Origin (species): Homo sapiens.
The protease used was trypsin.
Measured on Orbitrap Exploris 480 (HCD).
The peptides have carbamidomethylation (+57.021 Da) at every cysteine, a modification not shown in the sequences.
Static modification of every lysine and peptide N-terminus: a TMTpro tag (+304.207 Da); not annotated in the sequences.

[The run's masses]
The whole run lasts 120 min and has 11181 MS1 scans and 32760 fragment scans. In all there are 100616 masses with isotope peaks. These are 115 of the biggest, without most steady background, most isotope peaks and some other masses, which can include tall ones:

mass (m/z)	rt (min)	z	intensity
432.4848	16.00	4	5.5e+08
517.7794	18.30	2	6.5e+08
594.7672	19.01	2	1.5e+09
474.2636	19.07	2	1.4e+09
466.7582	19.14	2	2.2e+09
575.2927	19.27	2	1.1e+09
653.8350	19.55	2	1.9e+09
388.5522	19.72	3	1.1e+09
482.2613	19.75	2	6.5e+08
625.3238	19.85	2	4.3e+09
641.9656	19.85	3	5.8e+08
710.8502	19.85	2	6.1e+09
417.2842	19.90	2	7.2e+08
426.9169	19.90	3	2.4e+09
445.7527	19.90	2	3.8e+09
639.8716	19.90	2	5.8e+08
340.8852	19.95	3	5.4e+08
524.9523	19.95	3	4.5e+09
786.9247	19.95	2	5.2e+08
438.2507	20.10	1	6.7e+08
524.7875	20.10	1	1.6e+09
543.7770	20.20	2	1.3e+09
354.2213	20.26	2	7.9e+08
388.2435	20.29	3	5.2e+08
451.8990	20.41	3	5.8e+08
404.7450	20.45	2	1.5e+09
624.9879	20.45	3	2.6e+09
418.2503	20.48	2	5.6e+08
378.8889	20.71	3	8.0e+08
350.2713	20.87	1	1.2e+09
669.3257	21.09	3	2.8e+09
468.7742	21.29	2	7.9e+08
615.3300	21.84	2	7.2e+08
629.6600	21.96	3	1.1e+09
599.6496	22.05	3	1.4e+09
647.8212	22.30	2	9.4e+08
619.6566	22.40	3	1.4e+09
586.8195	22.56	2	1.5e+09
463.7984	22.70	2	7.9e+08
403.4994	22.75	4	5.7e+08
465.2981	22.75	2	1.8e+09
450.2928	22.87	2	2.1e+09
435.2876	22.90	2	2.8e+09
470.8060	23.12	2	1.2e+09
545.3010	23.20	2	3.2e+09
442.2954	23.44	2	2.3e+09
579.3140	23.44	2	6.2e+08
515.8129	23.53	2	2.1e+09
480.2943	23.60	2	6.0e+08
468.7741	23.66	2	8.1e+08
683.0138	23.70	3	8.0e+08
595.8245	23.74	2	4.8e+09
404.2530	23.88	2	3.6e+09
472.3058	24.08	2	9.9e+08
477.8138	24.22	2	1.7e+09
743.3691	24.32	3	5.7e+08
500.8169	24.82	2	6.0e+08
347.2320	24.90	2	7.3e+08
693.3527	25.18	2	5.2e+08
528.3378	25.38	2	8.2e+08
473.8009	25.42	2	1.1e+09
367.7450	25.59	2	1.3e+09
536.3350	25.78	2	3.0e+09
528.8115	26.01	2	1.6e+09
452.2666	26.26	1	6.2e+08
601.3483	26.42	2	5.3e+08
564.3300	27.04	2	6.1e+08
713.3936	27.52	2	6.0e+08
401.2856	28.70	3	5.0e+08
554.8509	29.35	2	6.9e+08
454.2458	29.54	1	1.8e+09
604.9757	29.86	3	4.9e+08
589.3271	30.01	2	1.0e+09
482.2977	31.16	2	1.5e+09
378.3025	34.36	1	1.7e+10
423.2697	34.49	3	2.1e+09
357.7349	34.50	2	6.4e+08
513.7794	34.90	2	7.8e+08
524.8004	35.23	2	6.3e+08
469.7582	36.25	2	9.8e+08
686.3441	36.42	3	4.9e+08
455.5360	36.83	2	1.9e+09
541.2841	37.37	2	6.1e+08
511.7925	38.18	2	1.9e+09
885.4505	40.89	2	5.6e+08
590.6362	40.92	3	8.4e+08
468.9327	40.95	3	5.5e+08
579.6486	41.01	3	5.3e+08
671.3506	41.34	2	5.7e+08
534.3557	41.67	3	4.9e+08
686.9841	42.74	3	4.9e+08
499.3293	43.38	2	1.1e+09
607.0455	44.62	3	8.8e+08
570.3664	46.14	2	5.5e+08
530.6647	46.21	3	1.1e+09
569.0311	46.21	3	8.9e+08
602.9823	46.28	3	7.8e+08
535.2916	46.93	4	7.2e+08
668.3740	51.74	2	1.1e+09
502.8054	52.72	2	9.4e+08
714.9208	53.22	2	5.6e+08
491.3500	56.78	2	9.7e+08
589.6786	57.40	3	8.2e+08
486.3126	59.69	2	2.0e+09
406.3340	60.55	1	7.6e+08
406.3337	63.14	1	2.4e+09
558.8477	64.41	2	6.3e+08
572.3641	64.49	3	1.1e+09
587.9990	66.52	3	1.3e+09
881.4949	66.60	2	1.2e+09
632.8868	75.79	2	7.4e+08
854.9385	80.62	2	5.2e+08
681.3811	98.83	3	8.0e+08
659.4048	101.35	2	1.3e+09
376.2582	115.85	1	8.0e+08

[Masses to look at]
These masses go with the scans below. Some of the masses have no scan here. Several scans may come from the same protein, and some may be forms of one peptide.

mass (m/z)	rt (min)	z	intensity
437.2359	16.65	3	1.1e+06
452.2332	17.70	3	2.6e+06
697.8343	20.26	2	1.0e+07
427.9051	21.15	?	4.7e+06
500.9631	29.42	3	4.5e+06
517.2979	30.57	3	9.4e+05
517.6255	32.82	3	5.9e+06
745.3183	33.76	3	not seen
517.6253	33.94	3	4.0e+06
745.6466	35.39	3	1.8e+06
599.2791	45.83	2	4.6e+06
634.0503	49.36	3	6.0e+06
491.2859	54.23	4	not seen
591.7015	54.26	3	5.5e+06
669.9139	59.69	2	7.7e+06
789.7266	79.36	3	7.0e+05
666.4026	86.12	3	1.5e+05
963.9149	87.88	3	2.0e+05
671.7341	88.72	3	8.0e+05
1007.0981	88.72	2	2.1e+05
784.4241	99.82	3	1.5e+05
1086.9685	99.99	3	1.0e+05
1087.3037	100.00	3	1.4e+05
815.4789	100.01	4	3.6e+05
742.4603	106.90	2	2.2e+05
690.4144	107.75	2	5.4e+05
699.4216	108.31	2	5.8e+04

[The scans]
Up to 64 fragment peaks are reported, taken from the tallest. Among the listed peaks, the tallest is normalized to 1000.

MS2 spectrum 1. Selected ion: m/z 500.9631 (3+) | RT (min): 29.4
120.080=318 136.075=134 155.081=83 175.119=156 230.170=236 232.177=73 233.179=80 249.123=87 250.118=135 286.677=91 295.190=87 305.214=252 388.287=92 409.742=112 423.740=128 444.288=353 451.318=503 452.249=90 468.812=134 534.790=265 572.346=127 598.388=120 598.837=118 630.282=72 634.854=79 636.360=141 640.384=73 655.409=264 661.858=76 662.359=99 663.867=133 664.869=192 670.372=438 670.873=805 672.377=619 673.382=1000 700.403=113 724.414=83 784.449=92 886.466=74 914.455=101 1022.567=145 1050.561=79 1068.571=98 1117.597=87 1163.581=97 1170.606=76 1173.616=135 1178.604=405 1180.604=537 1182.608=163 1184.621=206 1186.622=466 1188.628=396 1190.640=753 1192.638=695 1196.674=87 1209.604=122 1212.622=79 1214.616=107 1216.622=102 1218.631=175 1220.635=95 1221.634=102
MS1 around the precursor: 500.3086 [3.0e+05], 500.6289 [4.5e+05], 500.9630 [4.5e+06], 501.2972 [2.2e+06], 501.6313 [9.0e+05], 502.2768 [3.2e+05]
Rank 1: RQQEGFK (0.99)
Explained peaks: 120.080: immonium F; 286.677: b2-NH3++; 295.190: b2++; 305.214: tag ion; 423.740: b4++; 451.318: y1+; 452.249: b5++; 572.346: b2-NH3+; 598.388: y2+; 655.409: y3+; 700.403: b3-NH3+; 784.449: y4+; 886.466: b5-NH3+; 1022.567: a6+; 1050.561: b6+

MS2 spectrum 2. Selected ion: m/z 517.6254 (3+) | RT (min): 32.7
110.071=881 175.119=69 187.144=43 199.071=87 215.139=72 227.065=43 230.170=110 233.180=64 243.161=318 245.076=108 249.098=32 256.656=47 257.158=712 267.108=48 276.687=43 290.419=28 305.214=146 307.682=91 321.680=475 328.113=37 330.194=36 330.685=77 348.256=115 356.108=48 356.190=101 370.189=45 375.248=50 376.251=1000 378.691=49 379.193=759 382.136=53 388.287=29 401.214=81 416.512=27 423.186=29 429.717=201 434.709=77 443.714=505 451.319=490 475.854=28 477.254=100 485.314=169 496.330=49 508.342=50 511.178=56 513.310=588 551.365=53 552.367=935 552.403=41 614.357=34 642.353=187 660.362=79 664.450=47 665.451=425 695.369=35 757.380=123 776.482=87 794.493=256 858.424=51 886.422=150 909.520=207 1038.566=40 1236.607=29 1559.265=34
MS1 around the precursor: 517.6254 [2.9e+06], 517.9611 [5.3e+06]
Rank 1: AHEN[+0.9840]EITK (0.99)
Explained peaks: 110.071: immonium H; 187.144: internal IT-CO; 215.139: internal IT; 227.065: internal EN[+0.9840]-H2O; 245.076: internal EN[+0.9840]; 249.098: internal HE-H2O; 257.158: b2++; 267.108: internal HE; 276.687: y2++; 305.214: tag ion; 321.680: b3++; 348.256: a1+; 370.189: b4-H2O++; 376.251: b1+; 379.193: b4++; 382.136: internal HEN[+0.9840]; 434.709: b5-H2O++; 443.714: b5++; 451.319: y1+; 485.314: a2+; 511.178: internal HEN[+0.9840]E; 513.310: b2+; 552.367: y2+; 614.357: a3+; 642.353: b3+; 665.451: y3+; 757.380: b4+; 776.482: y4-H2O+; 794.493: y4+; 858.424: a5+; 886.422: b5+; 909.520: y5+; 1038.566: y6+

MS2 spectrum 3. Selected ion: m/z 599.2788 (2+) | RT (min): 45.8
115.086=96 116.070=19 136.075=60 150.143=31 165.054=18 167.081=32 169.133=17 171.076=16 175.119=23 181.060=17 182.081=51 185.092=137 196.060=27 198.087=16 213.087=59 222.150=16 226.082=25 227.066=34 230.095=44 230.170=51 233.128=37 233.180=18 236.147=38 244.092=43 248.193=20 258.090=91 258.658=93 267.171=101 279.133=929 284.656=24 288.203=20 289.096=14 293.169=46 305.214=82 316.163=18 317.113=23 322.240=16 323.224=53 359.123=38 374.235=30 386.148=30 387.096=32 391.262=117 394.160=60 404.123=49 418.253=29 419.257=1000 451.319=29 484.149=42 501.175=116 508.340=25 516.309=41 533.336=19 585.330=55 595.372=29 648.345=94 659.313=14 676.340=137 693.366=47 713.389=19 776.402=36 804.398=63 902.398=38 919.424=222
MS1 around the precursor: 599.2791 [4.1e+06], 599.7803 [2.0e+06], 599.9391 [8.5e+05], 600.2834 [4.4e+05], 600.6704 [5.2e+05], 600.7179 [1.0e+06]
Rank 1: NPCQDPY (0.98)
Explained peaks: 136.075: immonium Y; 182.081: y1+; 185.092: internal DP-CO; 213.087: internal DP; 230.095: internal PC-CO; 244.092: internal QD; 258.090: internal PC; 279.133: y2+; 289.096: internal CQ; 305.214: tag ion; 386.148: internal PCQ; 391.262: a1+; 394.160: y3+; 404.123: internal CQD; 419.257: b1+; 501.175: internal PCQD; 516.309: b2+; 648.345: a3+; 659.313: b3-NH3+; 676.340: b3+; 776.402: a4+; 804.398: b4+; 902.398: b5-NH3+; 919.424: b5+

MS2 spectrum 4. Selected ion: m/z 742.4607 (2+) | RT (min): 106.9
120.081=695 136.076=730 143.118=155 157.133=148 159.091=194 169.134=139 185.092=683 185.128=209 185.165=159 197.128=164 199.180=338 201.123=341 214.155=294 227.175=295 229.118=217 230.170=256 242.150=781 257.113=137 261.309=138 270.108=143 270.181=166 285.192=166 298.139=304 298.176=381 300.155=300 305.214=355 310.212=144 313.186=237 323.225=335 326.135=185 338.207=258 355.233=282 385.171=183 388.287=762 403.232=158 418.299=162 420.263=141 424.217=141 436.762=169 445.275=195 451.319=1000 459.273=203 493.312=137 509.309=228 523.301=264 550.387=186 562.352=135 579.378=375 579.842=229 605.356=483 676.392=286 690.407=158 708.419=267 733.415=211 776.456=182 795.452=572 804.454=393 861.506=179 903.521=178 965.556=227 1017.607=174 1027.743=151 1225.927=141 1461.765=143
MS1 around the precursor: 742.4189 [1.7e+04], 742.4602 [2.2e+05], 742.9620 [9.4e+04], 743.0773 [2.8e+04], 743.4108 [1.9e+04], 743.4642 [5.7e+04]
Rank 1: unknown

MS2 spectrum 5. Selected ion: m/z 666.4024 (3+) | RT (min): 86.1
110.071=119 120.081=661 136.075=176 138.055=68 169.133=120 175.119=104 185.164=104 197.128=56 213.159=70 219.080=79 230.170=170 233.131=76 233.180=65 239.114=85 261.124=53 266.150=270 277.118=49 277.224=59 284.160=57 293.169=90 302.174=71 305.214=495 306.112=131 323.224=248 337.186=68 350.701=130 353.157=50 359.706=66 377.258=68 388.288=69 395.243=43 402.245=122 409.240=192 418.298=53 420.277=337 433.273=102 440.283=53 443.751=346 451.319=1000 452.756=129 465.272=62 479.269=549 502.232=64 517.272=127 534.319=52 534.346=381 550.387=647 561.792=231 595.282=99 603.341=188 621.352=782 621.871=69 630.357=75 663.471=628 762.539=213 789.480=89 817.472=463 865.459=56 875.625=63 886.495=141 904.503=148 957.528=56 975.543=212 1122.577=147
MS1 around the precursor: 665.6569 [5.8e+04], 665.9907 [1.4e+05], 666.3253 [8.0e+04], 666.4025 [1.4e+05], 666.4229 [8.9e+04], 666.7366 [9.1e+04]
Rank 1: QTSPVSAM[+15.9949]LVLVK (0.99)
Explained peaks: 169.133: internal PV-CO; 185.164: internal LV-CO; 197.128: internal PV; 213.159: internal LV; 219.080: internal AM[+15.9949]; 233.131: internal M[+15.9949]L-CO; 261.124: internal M[+15.9949]L; 266.150: internal SPV-H2O; 284.160: internal SPV; 305.214: tag ion; 306.112: internal SAM[+15.9949]; 433.273: b1+; 451.319: y1+; 502.232: internal PVSAM[+15.9949]; 534.319: b2+; 550.387: y2+; 603.341: b3-H2O+; 621.352: b3+; 663.471: y3+; 762.539: y4+; 789.480: a5+; 817.472: b5+; 875.625: y5+; 886.495: b6-H2O+; 904.503: b6+; 957.528: b7-H2O+; 975.543: b7+; 1122.577: b8+

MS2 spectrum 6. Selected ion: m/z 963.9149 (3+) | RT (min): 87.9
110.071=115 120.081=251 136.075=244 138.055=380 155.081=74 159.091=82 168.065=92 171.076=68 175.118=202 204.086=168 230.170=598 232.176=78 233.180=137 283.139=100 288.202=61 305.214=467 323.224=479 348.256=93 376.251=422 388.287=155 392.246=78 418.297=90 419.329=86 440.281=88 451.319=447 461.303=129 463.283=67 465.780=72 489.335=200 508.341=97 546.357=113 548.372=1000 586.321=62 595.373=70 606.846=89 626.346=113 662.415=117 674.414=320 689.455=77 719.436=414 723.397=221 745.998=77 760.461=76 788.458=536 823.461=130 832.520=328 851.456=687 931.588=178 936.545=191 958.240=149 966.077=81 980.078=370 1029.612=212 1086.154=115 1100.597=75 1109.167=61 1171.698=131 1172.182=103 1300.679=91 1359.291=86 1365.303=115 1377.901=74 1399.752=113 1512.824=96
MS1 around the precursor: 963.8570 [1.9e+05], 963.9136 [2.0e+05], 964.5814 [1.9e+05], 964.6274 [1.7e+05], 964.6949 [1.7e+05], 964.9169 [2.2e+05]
Rank 1: not identified

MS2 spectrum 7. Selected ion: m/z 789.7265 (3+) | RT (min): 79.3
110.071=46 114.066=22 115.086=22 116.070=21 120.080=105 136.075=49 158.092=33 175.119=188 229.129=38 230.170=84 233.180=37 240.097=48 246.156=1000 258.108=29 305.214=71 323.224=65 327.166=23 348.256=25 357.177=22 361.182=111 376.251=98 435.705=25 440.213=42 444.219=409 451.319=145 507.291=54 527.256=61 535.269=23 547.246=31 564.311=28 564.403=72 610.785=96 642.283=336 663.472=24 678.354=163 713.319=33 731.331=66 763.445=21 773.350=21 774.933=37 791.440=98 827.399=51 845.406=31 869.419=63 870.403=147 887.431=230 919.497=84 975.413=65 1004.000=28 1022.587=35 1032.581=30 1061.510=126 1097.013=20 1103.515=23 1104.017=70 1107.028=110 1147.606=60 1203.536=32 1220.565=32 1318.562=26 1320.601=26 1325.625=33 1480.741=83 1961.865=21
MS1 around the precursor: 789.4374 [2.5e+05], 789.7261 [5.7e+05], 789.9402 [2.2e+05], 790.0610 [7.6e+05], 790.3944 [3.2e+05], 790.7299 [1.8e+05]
Rank 1: AMGNLQIDFADPSRADDAR (0.99)
Explained peaks: 120.080: immonium F; 158.092: y1-NH3+; 175.119: y1+; 229.129: y2-NH3+; 246.156: y2+; 305.214: tag ion; 348.256: a1+; 357.177: internal QID; 361.182: y3+; 376.251: b1+; 435.705: y8-NH3++; 444.219: y8++; 507.291: b2+; 527.256: internal PSRAD; 547.246: y5+; 564.311: b3+; 610.785: y11++; 642.283: internal PSRADD; 678.354: b4+; 763.445: a5+; 773.350: y7-NH3+; 791.440: b5+; 845.406: y15++; 869.419: y8-H2O+; 870.403: y8-NH3+; 887.431: y8+; 919.497: b6+; 1004.000: b16++; 1032.581: b7+; 1061.510: b17++; 1147.606: b8+; 1203.536: y11-NH3+; 1220.565: y11+; 1318.562: y12-NH3+; 1480.741: b11+

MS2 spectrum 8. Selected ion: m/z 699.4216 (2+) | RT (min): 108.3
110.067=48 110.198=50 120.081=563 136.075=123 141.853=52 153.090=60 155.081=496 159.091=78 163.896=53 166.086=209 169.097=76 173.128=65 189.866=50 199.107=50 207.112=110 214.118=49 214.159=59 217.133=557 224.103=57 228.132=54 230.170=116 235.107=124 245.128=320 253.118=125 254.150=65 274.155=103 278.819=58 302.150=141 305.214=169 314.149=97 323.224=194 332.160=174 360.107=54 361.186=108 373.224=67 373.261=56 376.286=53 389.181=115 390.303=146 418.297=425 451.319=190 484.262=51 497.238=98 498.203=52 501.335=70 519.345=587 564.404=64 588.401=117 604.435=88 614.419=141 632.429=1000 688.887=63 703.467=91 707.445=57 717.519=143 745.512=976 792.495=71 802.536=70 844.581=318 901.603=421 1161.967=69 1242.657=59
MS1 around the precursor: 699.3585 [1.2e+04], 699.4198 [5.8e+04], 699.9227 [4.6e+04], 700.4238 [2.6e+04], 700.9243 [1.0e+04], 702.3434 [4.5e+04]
Rank 1: LTIIVGPFSF (0.99)
Explained peaks: 120.081: immonium F; 155.081: internal GP; 166.086: y1+; 217.133: internal PF-CO; 235.107: y2-H2O+; 245.128: internal PF; 253.118: y2+; 254.150: internal VGP; 302.150: internal GPF; 305.214: tag ion; 314.149: internal PFS-H2O; 332.160: internal PFS; 389.181: internal GPFS; 390.303: a1+; 418.297: b1+; 497.238: y4+; 501.335: b2-H2O+; 519.345: b2+; 604.435: a3+; 614.419: b3-H2O+; 632.429: b3+; 717.519: a4+; 745.512: b4+; 844.581: b5+; 901.603: b6+

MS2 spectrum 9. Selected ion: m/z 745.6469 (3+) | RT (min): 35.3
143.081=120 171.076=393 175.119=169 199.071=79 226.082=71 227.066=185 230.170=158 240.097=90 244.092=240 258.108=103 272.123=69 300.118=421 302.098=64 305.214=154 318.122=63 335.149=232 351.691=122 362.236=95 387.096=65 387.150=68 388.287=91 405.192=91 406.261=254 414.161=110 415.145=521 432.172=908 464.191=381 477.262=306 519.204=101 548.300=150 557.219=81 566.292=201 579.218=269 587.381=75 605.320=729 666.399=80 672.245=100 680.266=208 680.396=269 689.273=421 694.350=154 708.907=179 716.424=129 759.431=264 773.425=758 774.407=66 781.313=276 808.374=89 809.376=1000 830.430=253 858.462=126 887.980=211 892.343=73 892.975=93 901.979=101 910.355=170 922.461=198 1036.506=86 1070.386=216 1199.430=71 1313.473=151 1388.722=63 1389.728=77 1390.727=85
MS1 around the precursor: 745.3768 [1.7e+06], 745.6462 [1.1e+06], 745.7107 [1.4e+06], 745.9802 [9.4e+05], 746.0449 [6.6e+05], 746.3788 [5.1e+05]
Rank 1: TCQDINECETTN[+0.9840]ECR (0.99)
Explained peaks: 175.119: y1+; 305.214: tag ion; 318.122: y2-NH3+; 335.149: y2+; 406.261: b1+; 464.191: y3+; 557.219: y13+++; 566.292: b2+; 579.218: y4+; 680.266: y5+; 694.350: b3+; 781.313: y6+; 809.376: b4+; 892.343: y7-H2O+; 910.355: y7+; 922.461: b5+; 1036.506: b6+; 1070.386: y8+; 1199.430: y9+; 1313.473: y10+

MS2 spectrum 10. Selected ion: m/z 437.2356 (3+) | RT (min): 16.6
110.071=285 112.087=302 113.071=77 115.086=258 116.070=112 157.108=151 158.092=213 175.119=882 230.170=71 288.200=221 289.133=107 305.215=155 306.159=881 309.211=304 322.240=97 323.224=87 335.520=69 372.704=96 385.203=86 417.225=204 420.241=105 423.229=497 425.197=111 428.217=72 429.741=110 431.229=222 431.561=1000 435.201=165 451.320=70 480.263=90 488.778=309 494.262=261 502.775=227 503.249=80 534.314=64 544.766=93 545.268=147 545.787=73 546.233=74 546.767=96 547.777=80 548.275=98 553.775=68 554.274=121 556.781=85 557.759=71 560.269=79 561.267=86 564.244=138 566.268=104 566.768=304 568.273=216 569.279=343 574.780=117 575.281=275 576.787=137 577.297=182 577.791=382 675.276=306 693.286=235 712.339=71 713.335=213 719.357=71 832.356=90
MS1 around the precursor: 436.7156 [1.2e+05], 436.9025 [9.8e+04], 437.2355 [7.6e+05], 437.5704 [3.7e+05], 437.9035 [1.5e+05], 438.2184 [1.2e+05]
Rank 1: RREEEMR (0.99)
Explained peaks: 112.087: immonium R-NH3; 157.108: y1-H2O+; 158.092: y1-NH3+; 175.119: y1+; 289.133: y2-NH3+; 305.215: tag ion; 306.159: y2+; 309.211: b2++; 425.197: y6++; 429.741: b4-NH3++; 431.229: parent-H2O+++; 431.561: parent-NH3+++; 435.201: y3+; 494.262: b5-NH3++; 502.775: b5++; 546.233: y4-H2O+; 564.244: y4+; 675.276: y5-H2O+; 693.286: y5+; 832.356: y6-NH3+

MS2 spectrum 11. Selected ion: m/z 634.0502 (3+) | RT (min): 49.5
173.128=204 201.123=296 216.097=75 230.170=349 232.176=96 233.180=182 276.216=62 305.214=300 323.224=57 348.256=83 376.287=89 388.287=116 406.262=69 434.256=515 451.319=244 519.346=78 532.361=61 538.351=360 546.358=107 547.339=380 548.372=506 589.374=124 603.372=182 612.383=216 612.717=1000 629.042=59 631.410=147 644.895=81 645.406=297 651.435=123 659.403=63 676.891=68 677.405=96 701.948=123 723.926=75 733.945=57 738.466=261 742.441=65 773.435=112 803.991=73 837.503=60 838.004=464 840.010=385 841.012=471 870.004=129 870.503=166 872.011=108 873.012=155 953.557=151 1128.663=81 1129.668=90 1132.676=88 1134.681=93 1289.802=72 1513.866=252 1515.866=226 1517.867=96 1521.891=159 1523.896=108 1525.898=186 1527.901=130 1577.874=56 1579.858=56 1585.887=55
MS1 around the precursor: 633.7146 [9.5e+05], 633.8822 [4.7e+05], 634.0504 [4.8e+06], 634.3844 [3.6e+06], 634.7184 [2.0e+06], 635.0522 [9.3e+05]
Rank 1: ELPEKM[+15.9949]PK (0.99)
Explained peaks: 305.214: tag ion; 406.262: a1+; 434.256: b1+; 451.319: y1+; 519.346: a2+; 547.339: b2+; 548.372: y2+; 603.372: b5++; 612.717: parent-CH4SO+++; 631.410: y3-CH4SO+; 645.406: y6-CH4SO++; 659.403: internal PEK; 676.891: b6++; 677.405: y6++; 701.948: y7-CH4SO++; 733.945: y7++; 773.435: b4+; 1289.802: y6-CH4SO+

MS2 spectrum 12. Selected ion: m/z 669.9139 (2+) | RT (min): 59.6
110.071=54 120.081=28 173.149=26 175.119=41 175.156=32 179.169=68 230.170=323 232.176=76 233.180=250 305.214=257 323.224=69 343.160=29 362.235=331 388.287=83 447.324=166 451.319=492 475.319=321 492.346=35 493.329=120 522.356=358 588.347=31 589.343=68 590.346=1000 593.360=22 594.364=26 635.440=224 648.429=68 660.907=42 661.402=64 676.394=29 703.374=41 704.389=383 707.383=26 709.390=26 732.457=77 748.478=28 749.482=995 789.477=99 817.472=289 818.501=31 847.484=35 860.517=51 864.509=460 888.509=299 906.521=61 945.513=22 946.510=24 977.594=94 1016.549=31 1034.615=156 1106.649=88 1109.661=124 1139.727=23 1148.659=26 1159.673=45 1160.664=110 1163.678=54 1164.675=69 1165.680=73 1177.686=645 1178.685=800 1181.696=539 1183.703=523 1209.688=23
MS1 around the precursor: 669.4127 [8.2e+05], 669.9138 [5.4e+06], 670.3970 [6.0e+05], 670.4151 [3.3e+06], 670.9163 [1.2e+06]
Rank 1: GLN[+0.9840]NLAK (0.99)
Explained peaks: 305.214: tag ion; 343.160: internal LN[+0.9840]N; 362.235: b1+; 447.324: a2+; 451.319: y1+; 475.319: b2+; 522.356: y2+; 590.346: b3+; 635.440: y3+; 660.907: parent-H2O++; 661.402: parent-NH3++; 676.394: a4+; 704.389: b4+; 732.457: y4-NH3+; 749.482: y4+; 789.477: a5+; 817.472: b5+; 847.484: y5-NH3+; 860.517: a6+; 864.509: y5+; 888.509: b6+; 977.594: y6+

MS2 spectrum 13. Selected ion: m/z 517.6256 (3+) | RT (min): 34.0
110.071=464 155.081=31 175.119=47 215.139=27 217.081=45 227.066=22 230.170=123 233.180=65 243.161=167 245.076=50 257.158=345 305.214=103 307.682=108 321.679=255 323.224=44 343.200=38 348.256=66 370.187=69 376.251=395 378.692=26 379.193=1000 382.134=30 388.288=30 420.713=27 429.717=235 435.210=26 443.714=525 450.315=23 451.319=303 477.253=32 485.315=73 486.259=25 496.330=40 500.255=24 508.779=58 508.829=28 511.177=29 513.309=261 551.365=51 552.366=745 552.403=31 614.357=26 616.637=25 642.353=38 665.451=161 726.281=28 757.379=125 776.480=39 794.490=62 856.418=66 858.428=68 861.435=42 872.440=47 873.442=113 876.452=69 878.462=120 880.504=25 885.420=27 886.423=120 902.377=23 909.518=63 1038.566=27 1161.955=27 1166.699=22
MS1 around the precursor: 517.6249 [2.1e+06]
Same precursor as scan 2. Recurring here: scan 2's b5+, b5++, y1+, y2+, y3+, y4+, y5+ and y6+.
Rank 1: AHEN[+0.9840]EITK (0.99)
Explained peaks: 110.071: immonium H; 215.139: internal IT; 217.081: internal EN[+0.9840]-CO; 227.066: internal EN[+0.9840]-H2O; 245.076: internal EN[+0.9840]; 257.158: b2++; 305.214: tag ion; 321.679: b3++; 348.256: a1+; 370.187: b4-H2O++; 376.251: b1+; 379.193: b4++; 382.134: internal HEN[+0.9840]; 443.714: b5++; 451.319: y1+; 485.315: a2+; 500.255: b6++; 511.177: internal HEN[+0.9840]E; 513.309: b2+; 552.366: y2+; 614.357: a3+; 642.353: b3+; 665.451: y3+; 757.379: b4+; 776.480: y4-H2O+; 794.490: y4+; 858.428: a5+; 886.423: b5+; 909.518: y5+; 1038.566: y6+

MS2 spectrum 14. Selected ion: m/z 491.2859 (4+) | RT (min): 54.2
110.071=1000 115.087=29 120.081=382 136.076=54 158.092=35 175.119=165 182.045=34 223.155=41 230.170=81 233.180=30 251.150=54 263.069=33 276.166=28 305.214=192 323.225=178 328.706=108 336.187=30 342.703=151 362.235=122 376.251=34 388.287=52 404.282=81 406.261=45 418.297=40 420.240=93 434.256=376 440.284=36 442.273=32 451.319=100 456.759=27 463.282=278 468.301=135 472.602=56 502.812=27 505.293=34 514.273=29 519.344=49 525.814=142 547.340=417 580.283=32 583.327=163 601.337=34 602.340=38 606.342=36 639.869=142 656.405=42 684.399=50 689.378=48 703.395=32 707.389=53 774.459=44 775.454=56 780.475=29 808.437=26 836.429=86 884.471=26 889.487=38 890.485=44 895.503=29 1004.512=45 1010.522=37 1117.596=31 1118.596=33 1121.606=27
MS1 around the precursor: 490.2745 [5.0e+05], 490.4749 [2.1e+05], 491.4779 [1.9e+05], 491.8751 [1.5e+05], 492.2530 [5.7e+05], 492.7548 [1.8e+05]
Rank 1: ELHLDN[+0.9840]NKLTR (0.99)
Explained peaks: 110.071: immonium H; 158.092: y1-NH3+; 175.119: y1+; 223.155: internal LH-CO; 251.150: internal LH; 276.166: y2+; 305.214: tag ion; 342.703: b3++; 406.261: a1+; 434.256: b1+; 456.759: b5++; 468.301: y5++; 472.602: y9+++; 514.273: b6++; 519.344: a2+; 525.814: y6++; 547.340: b2+; 583.327: y7++; 639.869: y8++; 656.405: a3+; 684.399: b3+

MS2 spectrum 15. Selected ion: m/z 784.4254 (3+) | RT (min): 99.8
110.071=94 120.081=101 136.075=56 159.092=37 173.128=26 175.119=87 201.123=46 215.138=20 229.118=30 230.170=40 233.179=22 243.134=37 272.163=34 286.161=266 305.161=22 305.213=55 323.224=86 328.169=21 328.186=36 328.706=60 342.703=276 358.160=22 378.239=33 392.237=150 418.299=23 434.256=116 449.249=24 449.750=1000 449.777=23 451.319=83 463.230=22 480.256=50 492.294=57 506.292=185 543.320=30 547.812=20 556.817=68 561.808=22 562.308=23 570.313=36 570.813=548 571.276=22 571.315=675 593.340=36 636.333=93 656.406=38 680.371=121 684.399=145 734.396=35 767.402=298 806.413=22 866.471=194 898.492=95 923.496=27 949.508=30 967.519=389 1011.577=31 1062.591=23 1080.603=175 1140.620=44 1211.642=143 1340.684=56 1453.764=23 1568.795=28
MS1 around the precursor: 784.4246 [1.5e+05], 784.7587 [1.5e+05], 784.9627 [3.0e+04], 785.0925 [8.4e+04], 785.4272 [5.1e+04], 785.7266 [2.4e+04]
Rank 1: EHIVDLEMLTVSSIGTFR (0.99)
Explained peaks: 110.071: immonium H; 120.081: immonium F; 173.128: internal TV-CO; 175.119: y1+; 201.123: internal TV; 215.138: internal LT; 229.118: internal DL; 243.134: internal LE; 286.161: b2++; 305.161: y2-NH3+; 305.213: tag ion; 328.186: internal IVD; 342.703: b3++; 358.160: internal DLE; 392.237: b4++; 434.256: b1+; 449.750: b5++; 463.230: y4-NH3+; 480.256: y4+; 506.292: b6++; 543.320: a2+; 561.808: b7-H2O++; 562.308: b7-H2O++ isotope; 570.813: b7++; 571.315: b2+; 593.340: y5+; 636.333: b8++; 656.406: a3+; 680.371: y6+; 684.399: b3+; 734.396: b10-H2O++; 767.402: y7+; 866.471: y8+; 898.492: b5+; 949.508: y9-H2O+; 967.519: y9+; 1011.577: b6+; 1062.591: y10-H2O+; 1080.603: y10+; 1140.620: b7+; 1211.642: y11+; 1340.684: y12+; 1453.764: y13+; 1568.795: y14+

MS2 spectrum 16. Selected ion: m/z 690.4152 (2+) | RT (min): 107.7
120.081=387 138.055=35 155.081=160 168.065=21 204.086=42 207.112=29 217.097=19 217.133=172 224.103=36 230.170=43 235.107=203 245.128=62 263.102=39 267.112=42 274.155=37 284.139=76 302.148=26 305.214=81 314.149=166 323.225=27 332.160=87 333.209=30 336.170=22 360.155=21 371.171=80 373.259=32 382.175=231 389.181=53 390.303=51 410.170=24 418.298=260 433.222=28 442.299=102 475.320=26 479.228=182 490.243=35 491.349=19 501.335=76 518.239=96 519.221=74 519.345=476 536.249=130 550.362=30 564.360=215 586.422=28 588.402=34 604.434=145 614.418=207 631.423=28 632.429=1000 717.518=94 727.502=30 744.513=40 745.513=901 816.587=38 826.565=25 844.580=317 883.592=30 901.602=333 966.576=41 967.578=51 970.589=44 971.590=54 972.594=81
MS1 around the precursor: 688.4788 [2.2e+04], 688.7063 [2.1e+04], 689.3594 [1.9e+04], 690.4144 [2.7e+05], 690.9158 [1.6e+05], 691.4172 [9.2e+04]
Against scan 8, the neutral mass is about 18.01 Da lighter. The peaks in common include scan 8's b1+, b2+, b3+, b4+, b5+ and b6+. Shifted by that mass: that scan's y2+ to 235.107, y4+ to 479.228.
Rank 1: LTIIVGPFS[-18.0106]F (0.85)
Explained peaks: 120.081: immonium F; 155.081: internal GP; 217.097: y2-H2O+; 217.133: internal PF-CO; 235.107: y2+; 245.128: internal PF; 302.148: internal GPF; 305.214: tag ion; 314.149: internal PFS[-18.0106]; 371.171: internal GPFS[-18.0106]; 382.175: y3+; 390.303: a1+; 418.298: b1+; 479.228: y4+; 491.349: a2+; 501.335: b2-H2O+; 518.239: y5-H2O+; 519.345: b2+; 536.249: y5+; 604.434: a3+; 614.418: b3-H2O+; 632.429: b3+; 717.518: a4+; 727.502: b4-H2O+; 745.513: b4+; 816.587: a5+; 826.565: b5-H2O+; 844.580: b5+; 883.592: b6-H2O+; 901.602: b6+

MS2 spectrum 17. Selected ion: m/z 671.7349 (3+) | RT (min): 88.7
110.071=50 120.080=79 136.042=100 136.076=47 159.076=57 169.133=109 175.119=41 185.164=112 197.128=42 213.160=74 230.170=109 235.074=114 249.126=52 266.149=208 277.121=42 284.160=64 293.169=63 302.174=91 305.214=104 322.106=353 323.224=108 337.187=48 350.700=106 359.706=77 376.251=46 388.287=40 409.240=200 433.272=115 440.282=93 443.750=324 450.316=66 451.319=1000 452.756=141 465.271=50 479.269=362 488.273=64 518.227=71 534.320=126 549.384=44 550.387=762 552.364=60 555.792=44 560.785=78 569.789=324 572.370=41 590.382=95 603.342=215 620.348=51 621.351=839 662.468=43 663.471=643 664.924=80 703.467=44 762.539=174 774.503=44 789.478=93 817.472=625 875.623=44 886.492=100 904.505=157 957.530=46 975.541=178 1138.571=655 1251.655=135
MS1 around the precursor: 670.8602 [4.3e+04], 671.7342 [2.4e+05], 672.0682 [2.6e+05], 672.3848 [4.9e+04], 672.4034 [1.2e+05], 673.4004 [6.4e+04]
Compared with scan 5, the neutral mass is about 16.00 Da heavier. The peaks in common include that scan's b5+, b6+, b7+, y1+, y2+, y3+, y4+ and y5+. Shifted by that mass: scan 5's b8+ to 1138.571.
Rank 1: QTSPVSAM[+31.9898]LVLVK (0.90)
Explained peaks: 159.076: internal SA; 169.133: internal PV-CO; 185.164: internal LV-CO; 197.128: internal PV; 213.160: internal LV; 235.074: internal AM[+31.9898]; 249.126: internal M[+31.9898]L-CO; 266.149: internal SPV-H2O; 277.121: internal M[+31.9898]L; 284.160: internal SPV; 305.214: tag ion; 322.106: internal SAM[+31.9898]; 433.272: b1+; 451.319: y1+; 518.227: internal PVSAM[+31.9898]; 534.320: b2+; 550.387: y2+; 603.342: b3-H2O+; 621.351: b3+; 663.471: y3+; 762.539: y4+; 789.478: a5+; 817.472: b5+; 875.623: y5+; 886.492: b6-H2O+; 904.505: b6+; 957.530: b7-H2O+; 975.541: b7+; 1138.571: b8+; 1251.655: b9+

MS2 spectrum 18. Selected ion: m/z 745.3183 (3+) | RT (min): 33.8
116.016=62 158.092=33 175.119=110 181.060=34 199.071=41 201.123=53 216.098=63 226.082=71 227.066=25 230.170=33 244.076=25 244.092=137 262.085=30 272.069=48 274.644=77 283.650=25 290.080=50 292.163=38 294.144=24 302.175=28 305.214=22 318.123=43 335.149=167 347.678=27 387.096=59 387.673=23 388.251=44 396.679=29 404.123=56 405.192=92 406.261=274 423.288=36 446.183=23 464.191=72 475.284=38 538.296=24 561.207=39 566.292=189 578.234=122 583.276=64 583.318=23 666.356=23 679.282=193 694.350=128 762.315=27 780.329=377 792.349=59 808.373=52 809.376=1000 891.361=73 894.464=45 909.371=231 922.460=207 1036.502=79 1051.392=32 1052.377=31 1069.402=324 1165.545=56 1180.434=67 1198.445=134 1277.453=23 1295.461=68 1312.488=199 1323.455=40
Compared with scan 9, this peptide measures about 0.99 Da lighter. Shared peaks include scan 9's b2+, b3+, b4+, b5+, b6+, y1+, y2+ and y3+. Shifted by that mass: scan 9's y4+ to 578.234, y5+ to 679.282, y6+ to 780.329, y7+ to 909.371, y8+ to 1069.402.
Rank 1: TCQDINECETTNECR (0.99)
Explained peaks: 158.092: y1-NH3+; 175.119: y1+; 216.098: internal TN; 244.092: internal QD; 262.085: internal EC-CO; 272.069: internal EC-H2O; 290.080: internal EC; 305.214: tag ion; 318.123: y2-NH3+; 335.149: y2+; 404.123: internal CQD; 406.261: b1+; 446.183: y3-H2O+; 464.191: y3+; 538.296: a2+; 561.207: y4-NH3+; 566.292: b2+; 578.234: y4+; 666.356: a3+; 679.282: y5+; 694.350: b3+; 762.315: y6-H2O+; 780.329: y6+; 792.349: b4-NH3+; 809.376: b4+; 891.361: y7-H2O+; 894.464: a5+; 909.371: y7+; 922.460: b5+; 1036.502: b6+; 1051.392: y8-H2O+; 1052.377: y8-NH3+; 1069.402: y8+; 1165.545: b7+; 1180.434: y9-H2O+; 1198.445: y9+; 1295.461: y10-NH3+; 1312.488: y10+

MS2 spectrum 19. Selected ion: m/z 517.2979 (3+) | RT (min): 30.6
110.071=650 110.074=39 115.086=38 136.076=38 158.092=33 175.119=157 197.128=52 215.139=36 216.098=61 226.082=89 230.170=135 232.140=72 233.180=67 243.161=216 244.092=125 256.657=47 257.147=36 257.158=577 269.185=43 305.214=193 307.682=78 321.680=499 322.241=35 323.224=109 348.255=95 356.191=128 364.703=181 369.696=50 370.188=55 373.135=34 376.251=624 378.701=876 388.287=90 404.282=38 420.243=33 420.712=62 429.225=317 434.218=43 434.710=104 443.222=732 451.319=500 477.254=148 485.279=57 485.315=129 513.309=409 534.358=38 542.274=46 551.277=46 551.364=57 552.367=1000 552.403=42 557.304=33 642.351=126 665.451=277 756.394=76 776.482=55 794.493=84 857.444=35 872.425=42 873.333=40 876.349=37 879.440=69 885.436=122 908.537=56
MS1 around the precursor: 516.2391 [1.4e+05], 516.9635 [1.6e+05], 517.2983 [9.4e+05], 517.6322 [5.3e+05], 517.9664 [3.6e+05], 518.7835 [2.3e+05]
Relative to scan 2, this peptide measures about 0.98 Da lighter. Shared peaks include that scan's b2+, b2++, b3+, b3++, y1+, y2+, y3+ and y4+. Moved by the same mass, divided by the ion's charge: that scan's b4+ to 756.394, b4++ to 378.701, b5+ to 885.436, b5++ to 443.222, y5+ to 908.537.
Rank 1: AHENEITK (0.99)
Explained peaks: 110.071: immonium H; 197.128: internal IT-H2O; 215.139: internal IT; 216.098: internal EN-CO; 226.082: internal EN-H2O; 244.092: internal EN; 257.158: b2++; 305.214: tag ion; 321.680: b3++; 348.255: a1+; 369.696: b4-H2O++; 370.188: b4-NH3++; 373.135: internal ENE; 376.251: b1+; 378.701: b4++; 434.218: b5-H2O++; 434.710: b5-NH3++; 443.222: b5++; 451.319: y1+; 485.315: a2+; 513.309: b2+; 534.358: y2-H2O+; 552.367: y2+; 642.351: b3+; 665.451: y3+; 756.394: b4+; 776.482: y4-H2O+; 794.493: y4+; 857.444: a5+; 885.436: b5+; 908.537: y5+

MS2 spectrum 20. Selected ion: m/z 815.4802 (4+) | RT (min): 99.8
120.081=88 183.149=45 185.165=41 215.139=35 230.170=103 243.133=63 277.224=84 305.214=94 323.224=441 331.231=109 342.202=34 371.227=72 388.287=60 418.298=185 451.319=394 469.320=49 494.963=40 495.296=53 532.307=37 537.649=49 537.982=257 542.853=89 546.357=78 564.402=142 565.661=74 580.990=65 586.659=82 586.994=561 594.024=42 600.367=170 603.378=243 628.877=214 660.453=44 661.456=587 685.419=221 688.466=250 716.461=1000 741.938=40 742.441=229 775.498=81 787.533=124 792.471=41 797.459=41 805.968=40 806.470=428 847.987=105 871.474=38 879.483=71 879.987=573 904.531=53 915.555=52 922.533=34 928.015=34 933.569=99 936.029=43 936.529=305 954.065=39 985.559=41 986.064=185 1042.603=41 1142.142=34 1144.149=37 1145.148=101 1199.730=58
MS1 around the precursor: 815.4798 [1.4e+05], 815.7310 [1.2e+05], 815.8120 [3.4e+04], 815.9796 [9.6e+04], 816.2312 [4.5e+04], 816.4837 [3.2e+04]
Rank 1: KVTFN[+0.9840]GLNQM[+15.9949]IVIELGTNPLK (0.99)
Explained peaks: 120.081: immonium F; 215.139: internal IE-CO; 243.133: internal IE; 305.214: tag ion; 331.231: y3++; 342.202: internal VIE; 451.319: y1+; 469.320: b3++; 542.853: b4++; 564.402: y2+; 600.367: b5++; 628.877: b6++; 661.456: y3+; 685.419: b7++; 742.441: b8++; 775.498: y4+; 797.459: b9-H2O++; 806.470: b9++; 871.474: b10-NH3++; 879.987: b10++; 915.555: y6-H2O+; 928.015: b11-NH3++; 933.569: y6+; 936.529: b11++; 986.064: b12++; 1042.603: b13++; 1199.730: b5+

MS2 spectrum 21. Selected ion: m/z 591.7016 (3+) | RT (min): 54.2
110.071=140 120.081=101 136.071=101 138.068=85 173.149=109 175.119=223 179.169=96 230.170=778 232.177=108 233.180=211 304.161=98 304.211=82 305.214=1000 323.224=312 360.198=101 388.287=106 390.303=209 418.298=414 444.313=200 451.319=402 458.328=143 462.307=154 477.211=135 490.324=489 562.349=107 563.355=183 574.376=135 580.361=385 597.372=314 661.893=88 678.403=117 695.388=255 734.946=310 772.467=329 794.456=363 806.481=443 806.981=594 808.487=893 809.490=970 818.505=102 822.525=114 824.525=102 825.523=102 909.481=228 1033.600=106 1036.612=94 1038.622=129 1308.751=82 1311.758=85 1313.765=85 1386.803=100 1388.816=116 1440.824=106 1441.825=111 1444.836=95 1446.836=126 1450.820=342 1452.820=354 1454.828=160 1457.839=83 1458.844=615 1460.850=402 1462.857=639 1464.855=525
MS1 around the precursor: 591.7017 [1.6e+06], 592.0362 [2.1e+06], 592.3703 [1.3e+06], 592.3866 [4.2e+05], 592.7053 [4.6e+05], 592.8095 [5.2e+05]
Rank 1: LKEDVEK (0.75)
Explained peaks: 305.214: tag ion; 390.303: a1+; 418.298: b1+; 451.319: y1+; 490.324: b3++; 562.349: y2-H2O+; 580.361: y2+; 597.372: b5++; 661.893: b6++; 678.403: y6++; 794.456: y4+

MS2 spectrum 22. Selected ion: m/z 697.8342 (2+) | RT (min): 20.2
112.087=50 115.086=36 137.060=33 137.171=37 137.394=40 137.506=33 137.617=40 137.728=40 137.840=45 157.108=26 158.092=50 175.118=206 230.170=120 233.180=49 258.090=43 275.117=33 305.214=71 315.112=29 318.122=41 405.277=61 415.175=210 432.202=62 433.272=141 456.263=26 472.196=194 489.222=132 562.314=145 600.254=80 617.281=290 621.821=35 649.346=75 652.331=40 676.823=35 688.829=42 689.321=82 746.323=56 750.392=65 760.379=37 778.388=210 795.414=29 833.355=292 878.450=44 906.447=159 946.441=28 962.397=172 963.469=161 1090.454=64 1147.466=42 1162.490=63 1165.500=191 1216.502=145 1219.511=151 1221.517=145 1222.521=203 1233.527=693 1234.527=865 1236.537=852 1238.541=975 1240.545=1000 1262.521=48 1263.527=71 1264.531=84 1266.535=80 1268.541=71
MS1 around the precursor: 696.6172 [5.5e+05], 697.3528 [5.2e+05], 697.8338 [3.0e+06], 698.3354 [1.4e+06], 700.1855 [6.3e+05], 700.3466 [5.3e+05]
Rank 1: QESEQGPCR (0.99)
Explained peaks: 112.087: immonium R-NH3; 157.108: y1-H2O+; 158.092: y1-NH3+; 175.118: y1+; 305.214: tag ion; 315.112: internal GPC; 318.122: y2-NH3+; 405.277: a1+; 415.175: y3-NH3+; 432.202: y3+; 433.272: b1+; 472.196: y4-NH3+; 489.222: y4+; 562.314: b2+; 600.254: y5-NH3+; 617.281: y5+; 649.346: b3+; 688.829: parent-H2O++; 689.321: parent-NH3++; 746.323: y6+; 750.392: a4+; 760.379: b4-H2O+; 778.388: b4+; 833.355: y7+; 878.450: a5+; 906.447: b5+; 946.441: b6-NH3+; 962.397: y8+; 963.469: b6+

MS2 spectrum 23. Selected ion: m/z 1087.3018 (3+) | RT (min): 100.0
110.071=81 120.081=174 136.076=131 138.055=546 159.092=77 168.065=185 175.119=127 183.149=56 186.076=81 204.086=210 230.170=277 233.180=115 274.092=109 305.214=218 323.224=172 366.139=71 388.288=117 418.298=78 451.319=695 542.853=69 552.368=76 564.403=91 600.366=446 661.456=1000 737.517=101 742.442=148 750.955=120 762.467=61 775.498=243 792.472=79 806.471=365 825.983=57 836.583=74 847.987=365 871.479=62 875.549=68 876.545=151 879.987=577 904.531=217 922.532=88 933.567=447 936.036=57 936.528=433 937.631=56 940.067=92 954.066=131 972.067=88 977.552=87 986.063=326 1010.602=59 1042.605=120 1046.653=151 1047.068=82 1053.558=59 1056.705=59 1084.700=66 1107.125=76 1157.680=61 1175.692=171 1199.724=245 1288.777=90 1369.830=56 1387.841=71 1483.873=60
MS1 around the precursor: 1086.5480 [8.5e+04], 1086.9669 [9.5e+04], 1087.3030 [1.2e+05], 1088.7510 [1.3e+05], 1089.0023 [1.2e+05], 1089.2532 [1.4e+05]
Rank 1: KVTFN[+0.9840]GLNQM[+15.9949]IVIELGTNPLK picked at isotope +1 (0.90)
Explained peaks: 120.081: immonium F; 305.214: tag ion; 451.319: y1+; 542.853: b4++; 564.403: y2+; 600.366: b5++; 661.456: y3+; 737.517: b1+; 742.442: b8++; 775.498: y4+; 806.471: b9++; 836.583: b2+; 871.479: b10-NH3++; 876.545: y5+; 879.987: b10++; 933.567: y6+; 936.528: b11++; 937.631: b3+; 977.552: b12-NH3++; 986.063: b12++; 1042.605: b13++; 1046.653: y7+; 1056.705: a4+; 1084.700: b4+; 1107.125: b14++; 1157.680: y8-H2O+; 1175.692: y8+; 1199.724: b5+; 1288.777: y9+; 1369.830: b7+; 1387.841: y10+; 1483.873: b8+

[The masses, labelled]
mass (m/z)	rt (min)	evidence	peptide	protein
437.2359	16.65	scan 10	RREEEMR	NONO
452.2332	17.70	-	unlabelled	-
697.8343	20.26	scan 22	QESEQGPCR	IGFBP5
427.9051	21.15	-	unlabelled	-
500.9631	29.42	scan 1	RQQEGFK	NONO (or a close relative)
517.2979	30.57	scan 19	AHENEITK	DCN
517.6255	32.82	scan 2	AHEN[+0.9840]EITK	DCN
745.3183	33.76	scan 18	TCQDINECETTNECR	EFEMP1
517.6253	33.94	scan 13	AHEN[+0.9840]EITK	DCN
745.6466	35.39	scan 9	TCQDINECETTN[+0.9840]ECR	EFEMP1
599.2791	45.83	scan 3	NPCQDPY	EFEMP1
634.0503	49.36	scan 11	ELPEKM[+15.9949]PK	DCN
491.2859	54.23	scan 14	ELHLDN[+0.9840]NKLTR	DCN
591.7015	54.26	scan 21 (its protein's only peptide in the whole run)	LKEDVEK (uncertain)	CHD7 (or a close relative), if the peptide is right (rests on one peptide)
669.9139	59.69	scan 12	GLN[+0.9840]NLAK	DCN
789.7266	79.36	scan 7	AMGNLQIDFADPSRADDAR	GNAI2
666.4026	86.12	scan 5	QTSPVSAM[+15.9949]LVLVK	EFEMP1
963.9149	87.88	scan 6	unlabelled	-
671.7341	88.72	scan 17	QTSPVSAM[+31.9898]LVLVK	EFEMP1
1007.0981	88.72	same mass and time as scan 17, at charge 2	QTSPVSAM[+31.9898]LVLVK	EFEMP1
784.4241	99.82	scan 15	EHIVDLEMLTVSSIGTFR	EFEMP1
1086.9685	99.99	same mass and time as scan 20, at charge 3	KVTFN[+0.9840]GLNQM[+15.9949]IVIELGTNPLK	DCN
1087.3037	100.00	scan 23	KVTFN[+0.9840]GLNQM[+15.9949]IVIELGTNPLK picked at isotope +1	DCN
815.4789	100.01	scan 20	KVTFN[+0.9840]GLNQM[+15.9949]IVIELGTNPLK	DCN
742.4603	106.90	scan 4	unlabelled	-
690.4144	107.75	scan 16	LTIIVGPFS[-18.0106]F	EFEMP1
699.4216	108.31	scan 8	LTIIVGPFSF	EFEMP1

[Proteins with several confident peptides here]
- Scans 1 and 10: 2 peptides of Non-POU domain-containing octamer-binding protein (NONO, Q15233). These scans cover residues 350-356 and 365-371 of its 471 residues. 1 of the peptides could also come from a close relative.
- Scans 2, 11, 12, 13, 14, 19, 20 and 23: 5 peptides of Decorin (DCN, P07585). These scans cover residues 143-150, 157-164, 167-187, 243-249 and 273-283 of its 359 residues.
- Scans 3, 5, 8, 9, 15, 16, 17 and 18: 5 peptides of EGF-containing fibulin-like extracellular matrix protein 1 (EFEMP1, Q12805). These scans cover residues 331-345, 363-369, 441-453, 460-477 and 484-493 of its 493 residues.